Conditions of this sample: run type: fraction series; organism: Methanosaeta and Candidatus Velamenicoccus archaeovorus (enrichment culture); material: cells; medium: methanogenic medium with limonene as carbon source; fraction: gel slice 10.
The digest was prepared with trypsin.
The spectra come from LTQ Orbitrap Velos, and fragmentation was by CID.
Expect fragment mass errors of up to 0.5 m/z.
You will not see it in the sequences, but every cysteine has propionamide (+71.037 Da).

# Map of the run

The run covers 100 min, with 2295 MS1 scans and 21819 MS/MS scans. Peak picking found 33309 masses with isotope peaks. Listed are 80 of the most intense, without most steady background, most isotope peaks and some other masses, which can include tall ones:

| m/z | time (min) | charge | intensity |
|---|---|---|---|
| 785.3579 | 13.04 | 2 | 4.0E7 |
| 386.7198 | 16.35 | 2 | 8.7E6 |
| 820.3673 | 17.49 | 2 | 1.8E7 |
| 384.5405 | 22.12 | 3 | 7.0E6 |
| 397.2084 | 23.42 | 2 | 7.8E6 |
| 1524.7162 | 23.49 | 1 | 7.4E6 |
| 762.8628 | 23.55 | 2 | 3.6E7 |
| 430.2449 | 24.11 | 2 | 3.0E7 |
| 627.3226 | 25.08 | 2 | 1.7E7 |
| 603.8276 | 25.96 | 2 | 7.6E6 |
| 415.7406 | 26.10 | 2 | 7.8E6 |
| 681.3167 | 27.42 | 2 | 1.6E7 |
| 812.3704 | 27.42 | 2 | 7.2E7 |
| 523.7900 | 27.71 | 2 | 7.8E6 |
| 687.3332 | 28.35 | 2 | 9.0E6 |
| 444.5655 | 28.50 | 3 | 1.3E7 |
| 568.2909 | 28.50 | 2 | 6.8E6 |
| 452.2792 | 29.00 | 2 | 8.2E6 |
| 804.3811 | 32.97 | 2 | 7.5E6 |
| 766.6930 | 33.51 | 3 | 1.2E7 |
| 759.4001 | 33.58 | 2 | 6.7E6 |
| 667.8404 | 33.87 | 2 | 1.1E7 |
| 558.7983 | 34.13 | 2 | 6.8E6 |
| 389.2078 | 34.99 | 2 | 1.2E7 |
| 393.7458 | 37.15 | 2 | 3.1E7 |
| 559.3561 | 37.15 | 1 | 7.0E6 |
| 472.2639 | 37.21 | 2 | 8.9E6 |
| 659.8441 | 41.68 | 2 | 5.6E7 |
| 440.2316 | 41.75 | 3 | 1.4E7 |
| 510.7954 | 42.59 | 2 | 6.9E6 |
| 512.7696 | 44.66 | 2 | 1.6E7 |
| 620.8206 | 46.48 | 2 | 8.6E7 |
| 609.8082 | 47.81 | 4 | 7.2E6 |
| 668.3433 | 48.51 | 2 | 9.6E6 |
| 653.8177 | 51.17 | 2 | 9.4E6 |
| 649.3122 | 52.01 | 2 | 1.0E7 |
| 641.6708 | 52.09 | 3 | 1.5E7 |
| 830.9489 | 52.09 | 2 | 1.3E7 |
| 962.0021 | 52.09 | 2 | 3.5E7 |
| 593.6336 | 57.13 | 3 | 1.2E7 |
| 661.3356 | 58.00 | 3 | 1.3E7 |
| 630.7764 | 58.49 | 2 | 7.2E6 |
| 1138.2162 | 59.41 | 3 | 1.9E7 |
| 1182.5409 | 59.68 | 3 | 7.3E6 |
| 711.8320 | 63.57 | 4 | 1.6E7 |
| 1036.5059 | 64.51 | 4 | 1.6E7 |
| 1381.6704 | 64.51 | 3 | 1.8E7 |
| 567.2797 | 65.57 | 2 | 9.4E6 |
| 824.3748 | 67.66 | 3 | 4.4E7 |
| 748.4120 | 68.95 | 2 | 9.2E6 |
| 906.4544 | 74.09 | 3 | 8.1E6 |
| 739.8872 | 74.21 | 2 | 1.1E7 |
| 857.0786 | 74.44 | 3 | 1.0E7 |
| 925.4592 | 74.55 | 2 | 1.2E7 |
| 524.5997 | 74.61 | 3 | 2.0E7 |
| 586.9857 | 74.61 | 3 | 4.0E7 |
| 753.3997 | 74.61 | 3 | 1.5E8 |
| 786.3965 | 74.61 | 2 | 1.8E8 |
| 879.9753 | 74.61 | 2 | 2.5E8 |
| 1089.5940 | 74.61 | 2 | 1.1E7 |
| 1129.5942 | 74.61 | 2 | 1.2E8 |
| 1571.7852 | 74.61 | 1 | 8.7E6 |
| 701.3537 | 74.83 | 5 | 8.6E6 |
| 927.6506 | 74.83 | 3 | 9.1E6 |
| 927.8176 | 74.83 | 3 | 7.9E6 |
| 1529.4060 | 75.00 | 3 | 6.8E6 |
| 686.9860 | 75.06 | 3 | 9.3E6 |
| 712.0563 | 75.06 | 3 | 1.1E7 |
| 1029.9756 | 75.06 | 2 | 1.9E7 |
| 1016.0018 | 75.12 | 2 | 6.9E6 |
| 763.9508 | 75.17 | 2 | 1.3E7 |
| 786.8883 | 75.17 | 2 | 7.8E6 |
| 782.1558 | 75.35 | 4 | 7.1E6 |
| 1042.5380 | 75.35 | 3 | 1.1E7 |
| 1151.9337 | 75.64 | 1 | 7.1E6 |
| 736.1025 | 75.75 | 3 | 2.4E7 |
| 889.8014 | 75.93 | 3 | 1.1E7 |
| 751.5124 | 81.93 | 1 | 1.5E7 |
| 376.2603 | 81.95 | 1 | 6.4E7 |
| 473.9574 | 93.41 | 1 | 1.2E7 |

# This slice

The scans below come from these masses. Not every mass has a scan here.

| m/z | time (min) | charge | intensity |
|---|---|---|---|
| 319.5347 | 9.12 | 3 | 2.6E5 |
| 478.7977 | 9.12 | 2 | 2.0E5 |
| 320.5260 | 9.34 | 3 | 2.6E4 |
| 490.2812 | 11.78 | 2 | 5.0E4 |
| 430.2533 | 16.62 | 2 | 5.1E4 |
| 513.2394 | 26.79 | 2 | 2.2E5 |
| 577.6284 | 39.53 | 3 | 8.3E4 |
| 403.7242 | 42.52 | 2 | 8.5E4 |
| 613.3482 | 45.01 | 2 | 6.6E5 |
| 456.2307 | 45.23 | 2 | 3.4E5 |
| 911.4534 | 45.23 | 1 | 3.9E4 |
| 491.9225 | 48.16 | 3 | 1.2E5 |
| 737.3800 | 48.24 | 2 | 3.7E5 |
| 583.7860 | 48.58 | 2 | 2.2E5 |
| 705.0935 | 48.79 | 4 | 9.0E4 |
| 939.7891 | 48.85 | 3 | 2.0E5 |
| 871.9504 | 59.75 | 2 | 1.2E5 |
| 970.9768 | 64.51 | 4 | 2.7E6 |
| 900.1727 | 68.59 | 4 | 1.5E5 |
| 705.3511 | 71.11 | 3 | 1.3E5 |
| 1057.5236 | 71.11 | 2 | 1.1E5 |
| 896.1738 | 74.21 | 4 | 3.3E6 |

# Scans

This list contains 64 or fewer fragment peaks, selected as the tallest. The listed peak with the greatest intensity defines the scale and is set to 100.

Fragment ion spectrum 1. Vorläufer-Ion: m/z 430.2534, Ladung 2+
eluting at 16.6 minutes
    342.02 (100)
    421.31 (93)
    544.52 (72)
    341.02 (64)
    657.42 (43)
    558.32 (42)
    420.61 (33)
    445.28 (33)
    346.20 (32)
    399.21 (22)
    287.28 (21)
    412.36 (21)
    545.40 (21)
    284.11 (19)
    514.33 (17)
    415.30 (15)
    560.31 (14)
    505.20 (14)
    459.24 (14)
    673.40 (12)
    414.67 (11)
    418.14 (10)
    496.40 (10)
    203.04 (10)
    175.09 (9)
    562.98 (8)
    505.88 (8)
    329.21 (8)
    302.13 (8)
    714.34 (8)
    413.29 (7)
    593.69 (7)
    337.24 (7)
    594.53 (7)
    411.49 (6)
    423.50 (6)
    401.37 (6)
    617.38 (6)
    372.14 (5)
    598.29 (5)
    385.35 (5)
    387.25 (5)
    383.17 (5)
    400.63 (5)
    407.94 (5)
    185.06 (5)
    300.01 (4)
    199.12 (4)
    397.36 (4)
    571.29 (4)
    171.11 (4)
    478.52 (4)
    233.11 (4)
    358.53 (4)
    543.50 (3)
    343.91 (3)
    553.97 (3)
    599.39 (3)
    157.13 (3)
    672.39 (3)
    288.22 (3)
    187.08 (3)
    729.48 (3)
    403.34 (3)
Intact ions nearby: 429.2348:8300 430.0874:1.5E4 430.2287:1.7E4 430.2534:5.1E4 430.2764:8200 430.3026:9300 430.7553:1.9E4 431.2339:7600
Potential peptides:
#1 TTVIVGNR (high, 99%)
Fragment assignments:
- 157.13: y(1)-H2O
- 175.09: y(1) or a(2)
- 185.06: b(2)-H2O
- 203.04: b(2)
- 284.11: b(3)-H2O
- 302.13: b(3)
- 346.20: y(3)
- 387.25: a(4)
- 415.30: b(4)
- 421.31: prec-H2O^2
- 445.28: y(4)
- 496.40: b(5)-H2O
- 514.33: b(5)
- 558.32: y(5)
- 571.29: b(6)
- 657.42: y(6)

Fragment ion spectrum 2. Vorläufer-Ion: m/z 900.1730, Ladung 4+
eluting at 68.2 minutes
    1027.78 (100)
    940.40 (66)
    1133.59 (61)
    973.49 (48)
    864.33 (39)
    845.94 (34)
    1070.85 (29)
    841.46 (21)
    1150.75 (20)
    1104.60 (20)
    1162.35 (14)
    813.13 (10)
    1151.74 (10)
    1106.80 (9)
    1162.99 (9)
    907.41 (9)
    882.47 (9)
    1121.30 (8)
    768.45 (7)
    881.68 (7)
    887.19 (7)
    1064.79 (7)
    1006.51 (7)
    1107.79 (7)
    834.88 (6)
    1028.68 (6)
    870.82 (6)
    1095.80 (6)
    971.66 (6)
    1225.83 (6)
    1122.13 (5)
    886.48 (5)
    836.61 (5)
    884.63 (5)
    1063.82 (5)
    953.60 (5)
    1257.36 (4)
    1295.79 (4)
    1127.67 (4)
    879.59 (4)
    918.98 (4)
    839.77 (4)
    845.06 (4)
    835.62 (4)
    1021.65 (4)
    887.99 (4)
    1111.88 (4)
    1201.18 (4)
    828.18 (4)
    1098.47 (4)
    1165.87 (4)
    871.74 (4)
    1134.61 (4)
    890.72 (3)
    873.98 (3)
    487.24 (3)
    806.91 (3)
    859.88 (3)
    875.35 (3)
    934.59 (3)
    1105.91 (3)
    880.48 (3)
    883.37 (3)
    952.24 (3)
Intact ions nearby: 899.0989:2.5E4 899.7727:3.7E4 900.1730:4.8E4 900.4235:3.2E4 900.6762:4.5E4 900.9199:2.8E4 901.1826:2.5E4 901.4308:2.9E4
Potential peptides:
#1 LSSTEYVVEGDDLHFVNNPAM(ox)QQFWDDIRR (fairly high, 90%)
Fragment assignments:
- 864.33: y(21)^3
- 879.59: b(8)
- 880.48: b(8)+i
- 907.41: y(22)^3
- 940.40: y(23)^3
- 973.49: y(24)^3
- 1070.85: y(26)^3
- 1104.60: y(27)^3
- 1133.59: y(28)^3
- 1162.35: y(29)^3 or b(11)-H2O

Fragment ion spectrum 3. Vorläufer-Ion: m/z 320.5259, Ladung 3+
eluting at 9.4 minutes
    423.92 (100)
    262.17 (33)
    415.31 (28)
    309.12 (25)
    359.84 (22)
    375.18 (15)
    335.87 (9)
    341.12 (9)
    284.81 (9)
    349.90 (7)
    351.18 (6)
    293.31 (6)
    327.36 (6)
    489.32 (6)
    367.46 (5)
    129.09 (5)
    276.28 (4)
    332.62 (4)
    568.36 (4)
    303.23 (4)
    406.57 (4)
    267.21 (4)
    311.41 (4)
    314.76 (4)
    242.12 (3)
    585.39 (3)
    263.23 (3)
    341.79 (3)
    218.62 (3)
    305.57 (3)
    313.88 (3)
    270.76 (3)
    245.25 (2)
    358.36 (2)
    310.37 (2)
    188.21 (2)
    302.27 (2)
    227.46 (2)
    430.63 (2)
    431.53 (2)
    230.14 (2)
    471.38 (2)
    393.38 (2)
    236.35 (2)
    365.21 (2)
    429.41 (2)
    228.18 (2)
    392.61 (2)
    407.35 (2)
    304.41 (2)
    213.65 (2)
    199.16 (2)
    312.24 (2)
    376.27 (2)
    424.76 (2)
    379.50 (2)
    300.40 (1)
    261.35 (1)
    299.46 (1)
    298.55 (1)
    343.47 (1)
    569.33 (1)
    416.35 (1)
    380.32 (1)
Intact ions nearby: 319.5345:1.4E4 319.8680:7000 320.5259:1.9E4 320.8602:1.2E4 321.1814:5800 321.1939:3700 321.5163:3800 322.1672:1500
Potential peptides:
#1 IKTQNLSR (high, 99%)
Fragment assignments:
- 242.12: b(2)
- 262.17: y(2)
- 309.12: y(5)^2
- 341.12: b(6)-H2O^2 or b(6)-NH3^2
- 359.84: y(6)^2
- 375.18: y(3)
- 376.27: y(3)+i
- 423.92: y(7)^2
- 489.32: y(4)
- 585.39: b(5)

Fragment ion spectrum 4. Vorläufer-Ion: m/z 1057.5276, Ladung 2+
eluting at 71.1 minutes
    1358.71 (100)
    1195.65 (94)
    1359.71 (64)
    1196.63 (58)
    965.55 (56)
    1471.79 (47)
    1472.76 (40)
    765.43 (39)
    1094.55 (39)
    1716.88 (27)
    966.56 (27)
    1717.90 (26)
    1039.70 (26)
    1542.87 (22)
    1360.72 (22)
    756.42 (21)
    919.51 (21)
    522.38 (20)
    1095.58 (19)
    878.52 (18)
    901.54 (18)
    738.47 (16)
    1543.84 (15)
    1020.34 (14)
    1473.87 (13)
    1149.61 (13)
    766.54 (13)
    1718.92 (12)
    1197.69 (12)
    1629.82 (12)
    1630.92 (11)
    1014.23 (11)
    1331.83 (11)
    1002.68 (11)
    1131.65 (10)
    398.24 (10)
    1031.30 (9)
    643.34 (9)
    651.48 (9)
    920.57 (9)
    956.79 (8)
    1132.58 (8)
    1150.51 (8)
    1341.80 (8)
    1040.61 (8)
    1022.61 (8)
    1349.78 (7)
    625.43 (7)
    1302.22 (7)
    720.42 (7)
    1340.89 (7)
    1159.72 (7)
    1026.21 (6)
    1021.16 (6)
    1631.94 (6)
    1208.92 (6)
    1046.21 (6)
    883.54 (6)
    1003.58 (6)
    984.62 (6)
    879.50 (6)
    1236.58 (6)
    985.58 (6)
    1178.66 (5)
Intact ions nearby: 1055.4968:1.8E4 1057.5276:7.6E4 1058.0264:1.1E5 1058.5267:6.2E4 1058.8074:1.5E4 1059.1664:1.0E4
Potential peptides:
#1 SPGGVSSALYTESINEFLSR (high, 99%)
Fragment assignments:
- 398.24: b(5)
- 522.38: y(4)
- 625.43: b(8)-H2O
- 643.34: b(8)
- 651.48: y(5)
- 738.47: b(9)-H2O
- 756.42: b(9)
- 765.43: y(6)
- 766.54: y(6)+i
- 878.52: y(7)
- 879.50: y(7)+i
- 901.54: b(10)-H2O
- 919.51: b(10)
- 920.57: b(10)+i
- 965.55: y(8)
- 966.56: y(8)+i
- 1014.23: y(19)^2
- 1094.55: y(9)
- 1095.58: y(9)+i
- 1131.65: b(12)-H2O
- 1132.58: b(12)-H2O+i
- 1149.61: b(12)
- 1150.51: b(12)+i
- 1178.66: y(10)-NH3
- 1195.65: y(10)
- 1196.63: y(10)+i
- 1236.58: b(13)
- 1341.80: y(11)-NH3
- 1349.78: b(14)
- 1358.71: y(11)
- 1359.71: y(11)+i
- 1471.79: y(12)
- 1472.76: y(12)+i
- 1542.87: y(13)
- 1543.84: y(13)+i
- 1629.82: y(14)
- 1630.92: y(14)+i
- 1716.88: y(15)
- 1717.90: y(15)+i

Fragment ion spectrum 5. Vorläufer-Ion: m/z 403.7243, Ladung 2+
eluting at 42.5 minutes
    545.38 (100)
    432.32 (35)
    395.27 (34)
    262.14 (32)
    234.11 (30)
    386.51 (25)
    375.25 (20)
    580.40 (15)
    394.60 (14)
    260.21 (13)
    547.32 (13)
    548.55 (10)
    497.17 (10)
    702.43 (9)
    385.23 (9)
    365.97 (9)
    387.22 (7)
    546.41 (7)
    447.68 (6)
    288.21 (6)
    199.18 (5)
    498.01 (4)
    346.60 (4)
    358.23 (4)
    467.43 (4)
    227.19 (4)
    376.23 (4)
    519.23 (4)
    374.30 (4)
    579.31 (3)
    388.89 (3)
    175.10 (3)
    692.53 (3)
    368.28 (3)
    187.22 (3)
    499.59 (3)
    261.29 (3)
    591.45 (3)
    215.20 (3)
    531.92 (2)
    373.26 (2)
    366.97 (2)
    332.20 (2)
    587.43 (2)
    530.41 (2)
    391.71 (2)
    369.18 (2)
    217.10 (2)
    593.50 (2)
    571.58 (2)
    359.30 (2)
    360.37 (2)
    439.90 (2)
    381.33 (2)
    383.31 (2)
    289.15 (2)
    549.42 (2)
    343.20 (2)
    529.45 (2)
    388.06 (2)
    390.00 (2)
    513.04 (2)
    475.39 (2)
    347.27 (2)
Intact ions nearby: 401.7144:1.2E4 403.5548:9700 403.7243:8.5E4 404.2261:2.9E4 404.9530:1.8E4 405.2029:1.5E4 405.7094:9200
Potential peptides:
#1 NFLGDLK (fairly high, 90%)
Fragment assignments:
- 234.11: a(2)
- 260.21: y(2)
- 262.14: b(2)
- 375.25: b(3) or y(3)
- 394.60: prec-H2O^2
- 432.32: y(4)
- 545.38: y(5)
- 546.41: y(5)+i
- 547.32: b(5)
- 692.53: y(6)

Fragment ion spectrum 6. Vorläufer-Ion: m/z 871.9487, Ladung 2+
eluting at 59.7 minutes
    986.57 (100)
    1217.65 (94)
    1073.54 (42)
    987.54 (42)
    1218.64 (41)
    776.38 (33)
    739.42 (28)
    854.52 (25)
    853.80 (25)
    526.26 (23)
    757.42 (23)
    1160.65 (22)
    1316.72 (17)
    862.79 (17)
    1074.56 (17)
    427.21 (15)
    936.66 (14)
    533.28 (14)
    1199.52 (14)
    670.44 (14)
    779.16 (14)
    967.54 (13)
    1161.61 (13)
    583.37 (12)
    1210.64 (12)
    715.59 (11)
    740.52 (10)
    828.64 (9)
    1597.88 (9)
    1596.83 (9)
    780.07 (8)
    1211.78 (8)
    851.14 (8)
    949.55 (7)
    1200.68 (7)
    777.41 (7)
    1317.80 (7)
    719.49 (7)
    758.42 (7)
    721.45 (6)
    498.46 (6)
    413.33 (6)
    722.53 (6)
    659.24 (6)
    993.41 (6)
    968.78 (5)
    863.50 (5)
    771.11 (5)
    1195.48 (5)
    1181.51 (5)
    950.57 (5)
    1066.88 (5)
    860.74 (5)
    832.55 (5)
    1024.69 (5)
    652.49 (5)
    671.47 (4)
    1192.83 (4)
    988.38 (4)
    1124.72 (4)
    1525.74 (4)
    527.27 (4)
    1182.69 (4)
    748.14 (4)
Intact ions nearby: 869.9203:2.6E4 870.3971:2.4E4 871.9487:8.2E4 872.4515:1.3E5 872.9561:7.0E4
Potential peptides:
#1 AIELVGSSPIGWEDAAK (high, 99%)
Fragment assignments:
- 427.21: b(4)
- 498.46: a(5)
- 526.26: b(5)
- 527.27: b(5)+i
- 533.28: y(5)
- 583.37: b(6)
- 652.49: b(7)-H2O
- 670.44: b(7)
- 671.47: b(7)+i
- 715.59: y(14)^2
- 719.49: y(6)
- 739.42: b(8)-H2O
- 740.52: b(8)-H2O+i
- 757.42: b(8)
- 776.38: y(7)
- 777.41: y(7)+i
- 854.52: b(9)
- 862.79: prec-H2O^2
- 949.55: b(10)-H2O
- 967.54: b(10)
- 986.57: y(9)
- 987.54: y(9)+i
- 1024.69: b(11)
- 1073.54: y(10)
- 1074.56: y(10)+i
- 1160.65: y(11)
- 1161.61: y(11)+i
- 1199.52: y(12)-H2O
- 1200.68: y(12)-H2O+i
- 1210.64: b(12)
- 1211.78: b(12)+i
- 1217.65: y(12)
- 1218.64: y(12)+i
- 1316.72: y(13)
- 1317.80: y(13)+i
- 1525.74: b(15)
- 1596.83: b(16)
- 1597.88: b(16)+i

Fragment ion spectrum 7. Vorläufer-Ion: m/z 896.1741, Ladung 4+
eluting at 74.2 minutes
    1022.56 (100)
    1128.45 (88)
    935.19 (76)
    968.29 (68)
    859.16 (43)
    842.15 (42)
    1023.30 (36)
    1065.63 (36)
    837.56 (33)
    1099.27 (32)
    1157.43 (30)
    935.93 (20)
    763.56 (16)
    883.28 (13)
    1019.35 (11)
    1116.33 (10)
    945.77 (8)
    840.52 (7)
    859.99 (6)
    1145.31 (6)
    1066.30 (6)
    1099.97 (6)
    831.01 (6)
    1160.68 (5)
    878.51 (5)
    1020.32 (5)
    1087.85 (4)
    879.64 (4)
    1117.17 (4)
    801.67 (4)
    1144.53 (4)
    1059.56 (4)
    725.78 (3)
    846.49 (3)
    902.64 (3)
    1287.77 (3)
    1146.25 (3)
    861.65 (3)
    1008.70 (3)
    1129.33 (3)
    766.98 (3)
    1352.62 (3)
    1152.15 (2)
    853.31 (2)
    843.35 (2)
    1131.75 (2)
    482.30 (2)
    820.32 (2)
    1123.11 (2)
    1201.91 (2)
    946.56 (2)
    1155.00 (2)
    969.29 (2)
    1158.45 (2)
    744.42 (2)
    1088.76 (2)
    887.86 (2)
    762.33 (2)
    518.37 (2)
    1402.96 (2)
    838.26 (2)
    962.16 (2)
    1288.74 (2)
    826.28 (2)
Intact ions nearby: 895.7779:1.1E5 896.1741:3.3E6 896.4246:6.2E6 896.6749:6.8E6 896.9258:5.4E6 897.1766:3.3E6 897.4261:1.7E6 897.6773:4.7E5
Compared with scan 2, the neutral mass is about 16.00 Da lighter. Shifted by that mass, divided by the ion's charge: that scan's y(21)^3 to 859.16, y(23)^3 to 935.19, y(24)^3 to 968.29, y(27)^3 to 1099.27.
Potential peptides:
#1 LSSTEYVVEGDDLHFVNNPAMQQFWDDIRR (fairly high, 90%)
Fragment assignments:
- 859.16: y(21)^3
- 935.19: y(23)^3
- 945.77: y(15)^2
- 968.29: y(24)^3
- 1019.35: y(16)^2
- 1022.56: y(25)^3
- 1065.63: b(10)
- 1099.27: y(27)^3
- 1287.77: y(21)^2

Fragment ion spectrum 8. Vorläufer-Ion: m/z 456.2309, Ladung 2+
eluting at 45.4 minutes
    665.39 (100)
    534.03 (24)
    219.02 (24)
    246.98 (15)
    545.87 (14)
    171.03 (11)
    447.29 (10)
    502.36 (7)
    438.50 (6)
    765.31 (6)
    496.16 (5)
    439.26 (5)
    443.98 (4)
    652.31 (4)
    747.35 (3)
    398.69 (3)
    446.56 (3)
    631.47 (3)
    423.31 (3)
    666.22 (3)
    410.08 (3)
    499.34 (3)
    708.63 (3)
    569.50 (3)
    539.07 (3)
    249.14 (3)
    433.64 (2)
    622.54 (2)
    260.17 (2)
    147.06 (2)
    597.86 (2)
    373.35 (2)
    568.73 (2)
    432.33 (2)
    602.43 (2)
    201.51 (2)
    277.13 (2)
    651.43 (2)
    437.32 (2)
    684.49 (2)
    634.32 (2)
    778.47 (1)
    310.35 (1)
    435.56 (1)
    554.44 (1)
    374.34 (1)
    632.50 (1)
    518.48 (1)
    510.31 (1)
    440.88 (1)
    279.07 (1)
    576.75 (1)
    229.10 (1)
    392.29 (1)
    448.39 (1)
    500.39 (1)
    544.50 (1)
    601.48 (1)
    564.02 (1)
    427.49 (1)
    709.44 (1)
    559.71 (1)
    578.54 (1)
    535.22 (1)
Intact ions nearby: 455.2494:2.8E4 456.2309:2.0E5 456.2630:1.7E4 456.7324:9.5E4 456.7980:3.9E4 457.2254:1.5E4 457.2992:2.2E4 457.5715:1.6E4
Potential peptides:
#1 DMYEIIK (high, 99%)
Fragment assignments:
- 219.02: a(2)
- 246.98: b(2)
- 260.17: y(2)
- 398.69: y(6)^2
- 410.08: b(3)
- 447.29: prec-H2O^2
- 502.36: y(4)
- 539.07: b(4)
- 652.31: b(5)
- 665.39: y(5)
- 666.22: y(5)+i
- 747.35: b(6)-H2O
- 765.31: b(6)

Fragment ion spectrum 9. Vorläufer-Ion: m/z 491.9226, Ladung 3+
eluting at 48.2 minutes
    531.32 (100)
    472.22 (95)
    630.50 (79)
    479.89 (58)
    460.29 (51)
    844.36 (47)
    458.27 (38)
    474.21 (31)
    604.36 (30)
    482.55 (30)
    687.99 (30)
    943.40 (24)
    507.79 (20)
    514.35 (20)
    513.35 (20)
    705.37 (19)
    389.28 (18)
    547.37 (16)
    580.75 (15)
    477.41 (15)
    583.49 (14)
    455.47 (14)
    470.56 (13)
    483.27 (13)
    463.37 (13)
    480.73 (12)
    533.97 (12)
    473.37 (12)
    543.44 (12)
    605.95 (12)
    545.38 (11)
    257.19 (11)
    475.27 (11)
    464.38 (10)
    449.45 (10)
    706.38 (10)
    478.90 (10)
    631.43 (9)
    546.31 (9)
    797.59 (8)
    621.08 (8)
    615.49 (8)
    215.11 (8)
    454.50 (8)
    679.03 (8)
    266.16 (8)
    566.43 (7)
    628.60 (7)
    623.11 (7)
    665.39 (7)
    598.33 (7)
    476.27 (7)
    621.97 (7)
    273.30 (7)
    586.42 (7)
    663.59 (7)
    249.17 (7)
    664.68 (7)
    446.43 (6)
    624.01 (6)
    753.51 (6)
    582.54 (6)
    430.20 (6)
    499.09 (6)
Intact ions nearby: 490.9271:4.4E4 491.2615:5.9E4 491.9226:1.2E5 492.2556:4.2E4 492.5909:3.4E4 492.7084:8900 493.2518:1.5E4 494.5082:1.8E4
Potential peptides:
#1 VDADLTDNVAATIR (high, 99%)
Fragment assignments:
- 215.11: b(2)
- 266.16: y(5)^2
- 389.28: y(3)
- 430.20: y(8)^2
- 460.29: y(4)
- 463.37: b(9)-H2O^2
- 472.22: b(9)^2
- 507.79: b(10)^2
- 513.35: y(5)-H2O
- 514.35: b(5) or y(5)-NH3
- 531.32: y(5)
- 543.44: b(11)^2
- 630.50: y(12)^2 or y(6)
- 679.03: y(13)-H2O^2
- 687.99: y(13)^2
- 844.36: b(8)
- 943.40: b(9)

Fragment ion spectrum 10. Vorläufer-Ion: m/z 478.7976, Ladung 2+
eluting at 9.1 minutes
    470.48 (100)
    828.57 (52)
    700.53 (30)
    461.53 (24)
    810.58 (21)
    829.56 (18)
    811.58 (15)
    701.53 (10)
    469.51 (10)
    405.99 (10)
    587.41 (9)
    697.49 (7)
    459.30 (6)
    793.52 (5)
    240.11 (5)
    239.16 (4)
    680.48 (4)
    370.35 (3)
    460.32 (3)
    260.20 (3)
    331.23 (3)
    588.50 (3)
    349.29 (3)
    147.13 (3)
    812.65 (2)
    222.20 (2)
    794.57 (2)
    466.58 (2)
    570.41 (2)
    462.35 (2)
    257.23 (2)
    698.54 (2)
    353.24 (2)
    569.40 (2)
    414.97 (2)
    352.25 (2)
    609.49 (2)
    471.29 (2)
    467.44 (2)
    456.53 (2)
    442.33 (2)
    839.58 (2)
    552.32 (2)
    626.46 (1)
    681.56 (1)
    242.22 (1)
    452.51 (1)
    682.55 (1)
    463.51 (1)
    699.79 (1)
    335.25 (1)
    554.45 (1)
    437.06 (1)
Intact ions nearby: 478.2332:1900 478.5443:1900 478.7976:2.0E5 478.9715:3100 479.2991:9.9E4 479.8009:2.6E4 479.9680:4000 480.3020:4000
Potential peptides:
#1 KQIQQALK (high, 99%)
Fragment assignments:
- 147.13: y(1)
- 239.16: b(2)-H2O
- 240.11: b(2)-NH3
- 257.23: b(2)
- 260.20: y(2)
- 331.23: y(3)
- 353.24: b(3)-NH3
- 370.35: b(3)
- 405.99: b(7)^2
- 459.30: y(4)
- 469.51: prec-H2O^2
- 569.40: y(5)-H2O
- 570.41: y(5)-NH3
- 587.41: y(5)
- 588.50: y(5)+i
- 626.46: b(5)
- 680.48: b(6)-NH3
- 681.56: b(6)-NH3+i
- 697.49: b(6)
- 698.54: b(6)+i
- 700.53: y(6)
- 701.53: y(6)+i
- 793.52: b(7)-NH3
- 794.57: b(7)-NH3+i
- 810.58: b(7)
- 828.57: y(7)
- 829.56: y(7)+i

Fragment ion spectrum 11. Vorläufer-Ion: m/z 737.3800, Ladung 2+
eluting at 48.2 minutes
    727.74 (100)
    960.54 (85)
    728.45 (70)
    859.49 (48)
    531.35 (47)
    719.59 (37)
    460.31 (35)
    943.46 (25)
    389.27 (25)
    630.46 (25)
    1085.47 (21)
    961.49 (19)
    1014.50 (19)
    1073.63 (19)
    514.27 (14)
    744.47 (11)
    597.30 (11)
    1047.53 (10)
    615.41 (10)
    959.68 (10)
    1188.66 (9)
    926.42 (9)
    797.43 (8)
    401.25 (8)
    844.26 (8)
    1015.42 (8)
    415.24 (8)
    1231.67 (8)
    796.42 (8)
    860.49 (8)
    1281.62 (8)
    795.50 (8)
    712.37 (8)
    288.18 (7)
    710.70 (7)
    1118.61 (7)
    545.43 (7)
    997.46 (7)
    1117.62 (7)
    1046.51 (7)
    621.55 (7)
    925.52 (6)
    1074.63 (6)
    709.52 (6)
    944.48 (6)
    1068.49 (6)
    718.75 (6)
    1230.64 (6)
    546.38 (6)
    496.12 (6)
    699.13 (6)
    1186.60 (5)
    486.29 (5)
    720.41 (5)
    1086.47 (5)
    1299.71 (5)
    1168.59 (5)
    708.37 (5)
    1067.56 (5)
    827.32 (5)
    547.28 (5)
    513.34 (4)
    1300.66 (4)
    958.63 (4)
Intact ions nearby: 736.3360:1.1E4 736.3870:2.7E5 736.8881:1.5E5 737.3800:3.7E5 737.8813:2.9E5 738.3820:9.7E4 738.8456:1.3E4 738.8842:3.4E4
Same neutral mass as scan 9, at another charge and at about the same time. Recurring here: scan 9's b(8), b(9), y(3), y(4) and y(5).
Potential peptides:
#1 VDADLTDNVAATIR (high, 99%)
Fragment assignments:
- 288.18: y(2)
- 389.27: y(3)
- 401.25: b(4)
- 460.31: y(4)
- 486.29: a(5)
- 513.34: y(5)-H2O
- 514.27: b(5)
- 531.35: y(5)
- 597.30: b(6)-H2O
- 615.41: b(6)
- 630.46: y(6)
- 712.37: b(7)-H2O
- 728.45: prec-H2O^2
- 744.47: y(7)
- 827.32: b(8)-NH3
- 844.26: b(8)
- 859.49: y(8)
- 860.49: y(8)+i
- 925.52: b(9)-H2O
- 926.42: b(9)-NH3
- 943.46: b(9)
- 944.48: b(9)+i
- 960.54: y(9)
- 961.49: y(9)+i
- 997.46: b(10)-NH3
- 1014.50: b(10)
- 1015.42: b(10)+i
- 1067.56: b(11)-H2O
- 1068.49: b(11)-NH3
- 1073.63: y(10)
- 1074.63: y(10)+i
- 1085.47: b(11)
- 1086.47: b(11)+i
- 1168.59: b(12)-H2O
- 1186.60: b(12)
- 1188.66: y(11)
- 1281.62: b(13)-H2O
- 1299.71: b(13)
- 1300.66: b(13)+i

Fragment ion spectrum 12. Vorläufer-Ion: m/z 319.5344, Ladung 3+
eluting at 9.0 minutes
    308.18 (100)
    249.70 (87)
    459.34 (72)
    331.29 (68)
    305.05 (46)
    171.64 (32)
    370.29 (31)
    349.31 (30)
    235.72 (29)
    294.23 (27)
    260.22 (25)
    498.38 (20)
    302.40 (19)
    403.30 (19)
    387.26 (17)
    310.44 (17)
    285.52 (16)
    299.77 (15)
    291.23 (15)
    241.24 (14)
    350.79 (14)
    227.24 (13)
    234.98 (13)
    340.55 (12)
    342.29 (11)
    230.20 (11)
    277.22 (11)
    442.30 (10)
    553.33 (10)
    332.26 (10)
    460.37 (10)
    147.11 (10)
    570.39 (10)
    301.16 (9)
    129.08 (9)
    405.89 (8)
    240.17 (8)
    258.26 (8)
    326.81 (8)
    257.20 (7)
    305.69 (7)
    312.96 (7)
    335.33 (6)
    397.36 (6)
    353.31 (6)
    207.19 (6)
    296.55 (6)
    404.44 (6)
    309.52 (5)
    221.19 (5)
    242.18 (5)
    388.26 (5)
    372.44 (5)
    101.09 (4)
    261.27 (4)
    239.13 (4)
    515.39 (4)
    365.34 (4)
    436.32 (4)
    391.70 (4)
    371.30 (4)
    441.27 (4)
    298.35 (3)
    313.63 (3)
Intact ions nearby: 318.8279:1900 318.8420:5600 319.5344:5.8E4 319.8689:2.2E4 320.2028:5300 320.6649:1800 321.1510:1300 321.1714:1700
The same neutral mass as scan 10, in a different charge state and at about the same time. The peaks in common include that scan's b(2), b(3), b(7)^2, y(1), y(2), y(3) and y(4).
Potential peptides:
#1 KQIQQALK (high, 99%)
Fragment assignments:
- 129.08: b(2)^2 or y(1)-H2O
- 147.11: y(1)
- 230.20: y(4)^2
- 240.17: b(2)-NH3
- 249.70: b(4)^2
- 257.20: b(2)
- 260.22: y(2)
- 294.23: y(5)^2
- 331.29: y(3)
- 342.29: a(3)
- 349.31: b(6)^2
- 350.79: y(6)^2
- 370.29: b(3)
- 371.30: b(3)+i
- 405.89: b(7)^2
- 459.34: y(4)
- 460.37: y(4)+i
- 498.38: b(4)
- 570.39: y(5)-NH3

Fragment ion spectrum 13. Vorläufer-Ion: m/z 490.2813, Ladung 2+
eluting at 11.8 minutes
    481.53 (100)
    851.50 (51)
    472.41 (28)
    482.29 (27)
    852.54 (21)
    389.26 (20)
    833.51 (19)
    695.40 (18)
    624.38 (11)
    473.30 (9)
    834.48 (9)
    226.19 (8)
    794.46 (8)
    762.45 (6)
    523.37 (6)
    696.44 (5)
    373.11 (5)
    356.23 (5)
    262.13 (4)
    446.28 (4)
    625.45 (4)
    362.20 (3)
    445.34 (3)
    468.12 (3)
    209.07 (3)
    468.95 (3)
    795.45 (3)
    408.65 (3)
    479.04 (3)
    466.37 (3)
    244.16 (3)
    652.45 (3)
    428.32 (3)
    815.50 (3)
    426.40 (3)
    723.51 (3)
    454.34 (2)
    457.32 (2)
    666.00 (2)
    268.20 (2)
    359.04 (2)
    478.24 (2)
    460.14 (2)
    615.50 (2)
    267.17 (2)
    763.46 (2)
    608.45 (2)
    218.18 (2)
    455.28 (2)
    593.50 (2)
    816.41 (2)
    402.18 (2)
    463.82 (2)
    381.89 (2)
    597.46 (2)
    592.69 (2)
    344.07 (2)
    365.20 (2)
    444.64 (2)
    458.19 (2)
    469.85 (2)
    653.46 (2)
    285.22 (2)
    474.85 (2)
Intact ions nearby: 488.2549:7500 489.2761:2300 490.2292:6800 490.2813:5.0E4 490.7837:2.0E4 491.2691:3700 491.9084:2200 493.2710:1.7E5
Potential peptides:
#1 KGVATGTFAK (high, 99%)
Fragment assignments:
- 218.18: y(2)
- 267.17: b(3)-H2O
- 268.20: b(3)-NH3
- 285.22: b(3)
- 356.23: b(4)
- 365.20: y(3)
- 457.32: b(5)
- 466.37: y(4)
- 481.53: prec-H2O^2
- 523.37: y(5)
- 597.46: b(7)-H2O
- 615.50: b(7)
- 624.38: y(6)
- 625.45: y(6)+i
- 695.40: y(7)
- 696.44: y(7)+i
- 762.45: b(8)
- 763.46: b(8)+i
- 794.46: y(8)
- 795.45: y(8)+i
- 815.50: b(9)-H2O
- 833.51: b(9)
- 851.50: y(9)
- 852.54: y(9)+i

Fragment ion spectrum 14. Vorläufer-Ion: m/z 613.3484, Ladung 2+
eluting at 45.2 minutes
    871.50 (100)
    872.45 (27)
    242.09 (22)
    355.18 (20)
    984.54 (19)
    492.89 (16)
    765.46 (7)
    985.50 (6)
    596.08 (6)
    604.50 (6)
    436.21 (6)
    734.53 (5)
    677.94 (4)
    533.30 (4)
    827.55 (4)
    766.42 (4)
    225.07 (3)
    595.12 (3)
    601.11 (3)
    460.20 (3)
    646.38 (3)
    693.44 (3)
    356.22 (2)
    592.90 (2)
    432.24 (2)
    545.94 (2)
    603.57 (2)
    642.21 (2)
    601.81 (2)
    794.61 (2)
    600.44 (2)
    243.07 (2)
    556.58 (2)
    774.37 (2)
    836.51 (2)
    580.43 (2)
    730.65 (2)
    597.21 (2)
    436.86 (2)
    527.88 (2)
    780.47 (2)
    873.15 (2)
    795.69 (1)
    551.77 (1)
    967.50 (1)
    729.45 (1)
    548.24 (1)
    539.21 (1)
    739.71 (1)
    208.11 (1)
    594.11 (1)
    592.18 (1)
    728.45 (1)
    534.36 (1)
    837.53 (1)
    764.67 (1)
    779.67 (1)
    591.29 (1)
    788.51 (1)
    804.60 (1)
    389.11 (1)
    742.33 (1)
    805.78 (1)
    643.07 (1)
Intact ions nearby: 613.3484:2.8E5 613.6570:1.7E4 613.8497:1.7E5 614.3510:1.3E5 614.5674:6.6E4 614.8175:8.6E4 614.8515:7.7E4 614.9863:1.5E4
Potential peptides:
#1 LQIPQLTQER (high, 99%)
Fragment assignments:
- 225.07: b(2)-NH3
- 242.09: b(2)
- 355.18: b(3)
- 356.22: b(3)+i
- 432.24: y(3)
- 436.21: y(7)^2
- 492.89: y(8)^2
- 533.30: y(4)
- 534.36: y(4)+i
- 604.50: prec-H2O^2
- 646.38: y(5)
- 693.44: b(6)
- 871.50: y(7)
- 872.45: y(7)+i
- 984.54: y(8)
- 985.50: y(8)+i

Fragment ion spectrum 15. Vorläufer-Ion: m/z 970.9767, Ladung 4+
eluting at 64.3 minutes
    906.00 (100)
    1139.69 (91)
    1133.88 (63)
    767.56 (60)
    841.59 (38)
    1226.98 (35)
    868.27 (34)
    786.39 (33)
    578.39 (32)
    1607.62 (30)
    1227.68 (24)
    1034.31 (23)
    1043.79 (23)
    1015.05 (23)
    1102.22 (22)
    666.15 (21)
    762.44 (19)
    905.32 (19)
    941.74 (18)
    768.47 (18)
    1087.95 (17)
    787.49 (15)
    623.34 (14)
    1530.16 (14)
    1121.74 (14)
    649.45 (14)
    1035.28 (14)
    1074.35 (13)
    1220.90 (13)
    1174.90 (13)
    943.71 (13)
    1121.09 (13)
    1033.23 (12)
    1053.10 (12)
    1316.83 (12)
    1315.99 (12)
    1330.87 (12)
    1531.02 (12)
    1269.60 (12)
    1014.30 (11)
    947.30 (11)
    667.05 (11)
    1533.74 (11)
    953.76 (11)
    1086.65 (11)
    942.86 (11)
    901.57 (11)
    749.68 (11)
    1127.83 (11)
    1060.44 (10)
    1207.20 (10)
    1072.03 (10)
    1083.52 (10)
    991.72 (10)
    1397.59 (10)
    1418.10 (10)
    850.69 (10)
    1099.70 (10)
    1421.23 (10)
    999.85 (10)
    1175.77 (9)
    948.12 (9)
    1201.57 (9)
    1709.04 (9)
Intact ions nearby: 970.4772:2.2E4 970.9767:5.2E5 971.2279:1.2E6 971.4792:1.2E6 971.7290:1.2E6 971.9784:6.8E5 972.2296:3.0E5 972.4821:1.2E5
Potential peptides: not identified

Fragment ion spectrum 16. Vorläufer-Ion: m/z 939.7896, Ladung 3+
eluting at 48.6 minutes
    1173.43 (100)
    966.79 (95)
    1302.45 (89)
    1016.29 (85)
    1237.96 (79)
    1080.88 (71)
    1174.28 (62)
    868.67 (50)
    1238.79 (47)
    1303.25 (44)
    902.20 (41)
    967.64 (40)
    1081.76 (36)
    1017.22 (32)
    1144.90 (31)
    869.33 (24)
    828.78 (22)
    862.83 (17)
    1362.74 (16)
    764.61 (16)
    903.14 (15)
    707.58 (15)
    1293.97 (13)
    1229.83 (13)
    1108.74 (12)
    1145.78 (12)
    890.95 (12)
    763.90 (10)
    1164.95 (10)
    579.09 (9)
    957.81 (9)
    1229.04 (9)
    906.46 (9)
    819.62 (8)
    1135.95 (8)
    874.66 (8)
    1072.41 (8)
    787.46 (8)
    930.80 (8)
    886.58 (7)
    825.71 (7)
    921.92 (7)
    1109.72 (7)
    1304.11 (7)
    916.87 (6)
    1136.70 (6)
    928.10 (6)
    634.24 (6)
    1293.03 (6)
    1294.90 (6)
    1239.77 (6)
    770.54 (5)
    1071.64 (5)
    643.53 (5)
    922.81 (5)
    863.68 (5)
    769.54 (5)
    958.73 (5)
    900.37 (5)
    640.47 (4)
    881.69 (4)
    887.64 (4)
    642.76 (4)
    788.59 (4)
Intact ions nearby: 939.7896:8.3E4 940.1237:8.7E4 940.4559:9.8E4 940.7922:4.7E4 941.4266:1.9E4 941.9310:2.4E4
Potential peptides:
#1 TLEEGQEVEFEIEQGPKGEQATNVR (high, 99%)
Fragment assignments:
- 579.09: y(11)^2
- 642.76: y(12)^2
- 707.58: y(13)^2
- 763.90: y(14)^2
- 787.46: b(7)
- 788.59: b(7)+i
- 819.62: y(15)-H2O^2 or y(22)-H2O^3
- 828.78: y(15)^2
- 868.67: y(23)^3
- 869.33: b(8)-NH3
- 874.66: y(8)
- 886.58: b(8)
- 887.64: b(8)+i
- 902.20: y(16)^2
- 906.46: y(24)^3
- 966.79: y(17)^2
- 1016.29: y(18)^2
- 1080.88: y(19)^2
- 1144.90: y(20)^2
- 1164.95: b(21)^2
- 1173.43: y(21)^2
- 1237.96: y(22)^2
- 1302.45: y(23)^2

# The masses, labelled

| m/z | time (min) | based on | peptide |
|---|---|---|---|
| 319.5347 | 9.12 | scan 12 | KQIQQALK |
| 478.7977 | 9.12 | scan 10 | KQIQQALK |
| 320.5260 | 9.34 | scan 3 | IKTQNLSR |
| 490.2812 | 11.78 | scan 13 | KGVATGTFAK |
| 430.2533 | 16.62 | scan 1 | TTVIVGNR |
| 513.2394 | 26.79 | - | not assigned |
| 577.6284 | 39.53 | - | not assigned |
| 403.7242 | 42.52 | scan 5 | NFLGDLK |
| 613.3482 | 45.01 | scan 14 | LQIPQLTQER |
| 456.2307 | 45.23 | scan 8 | DMYEIIK |
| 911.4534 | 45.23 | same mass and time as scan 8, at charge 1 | DMYEIIK |
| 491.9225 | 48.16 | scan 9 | VDADLTDNVAATIR |
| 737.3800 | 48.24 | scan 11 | VDADLTDNVAATIR |
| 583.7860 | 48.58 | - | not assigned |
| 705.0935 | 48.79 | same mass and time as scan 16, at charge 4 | TLEEGQEVEFEIEQGPKGEQATNVR |
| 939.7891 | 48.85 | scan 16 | TLEEGQEVEFEIEQGPKGEQATNVR |
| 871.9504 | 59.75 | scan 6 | AIELVGSSPIGWEDAAK |
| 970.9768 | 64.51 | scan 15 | not assigned |
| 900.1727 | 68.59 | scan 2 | LSSTEYVVEGDDLHFVNNPAM(ox)QQFWDDIRR |
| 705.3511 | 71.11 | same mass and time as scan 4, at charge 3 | SPGGVSSALYTESINEFLSR |
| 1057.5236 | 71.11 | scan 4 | SPGGVSSALYTESINEFLSR |
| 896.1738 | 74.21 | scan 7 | LSSTEYVVEGDDLHFVNNPAMQQFWDDIRR |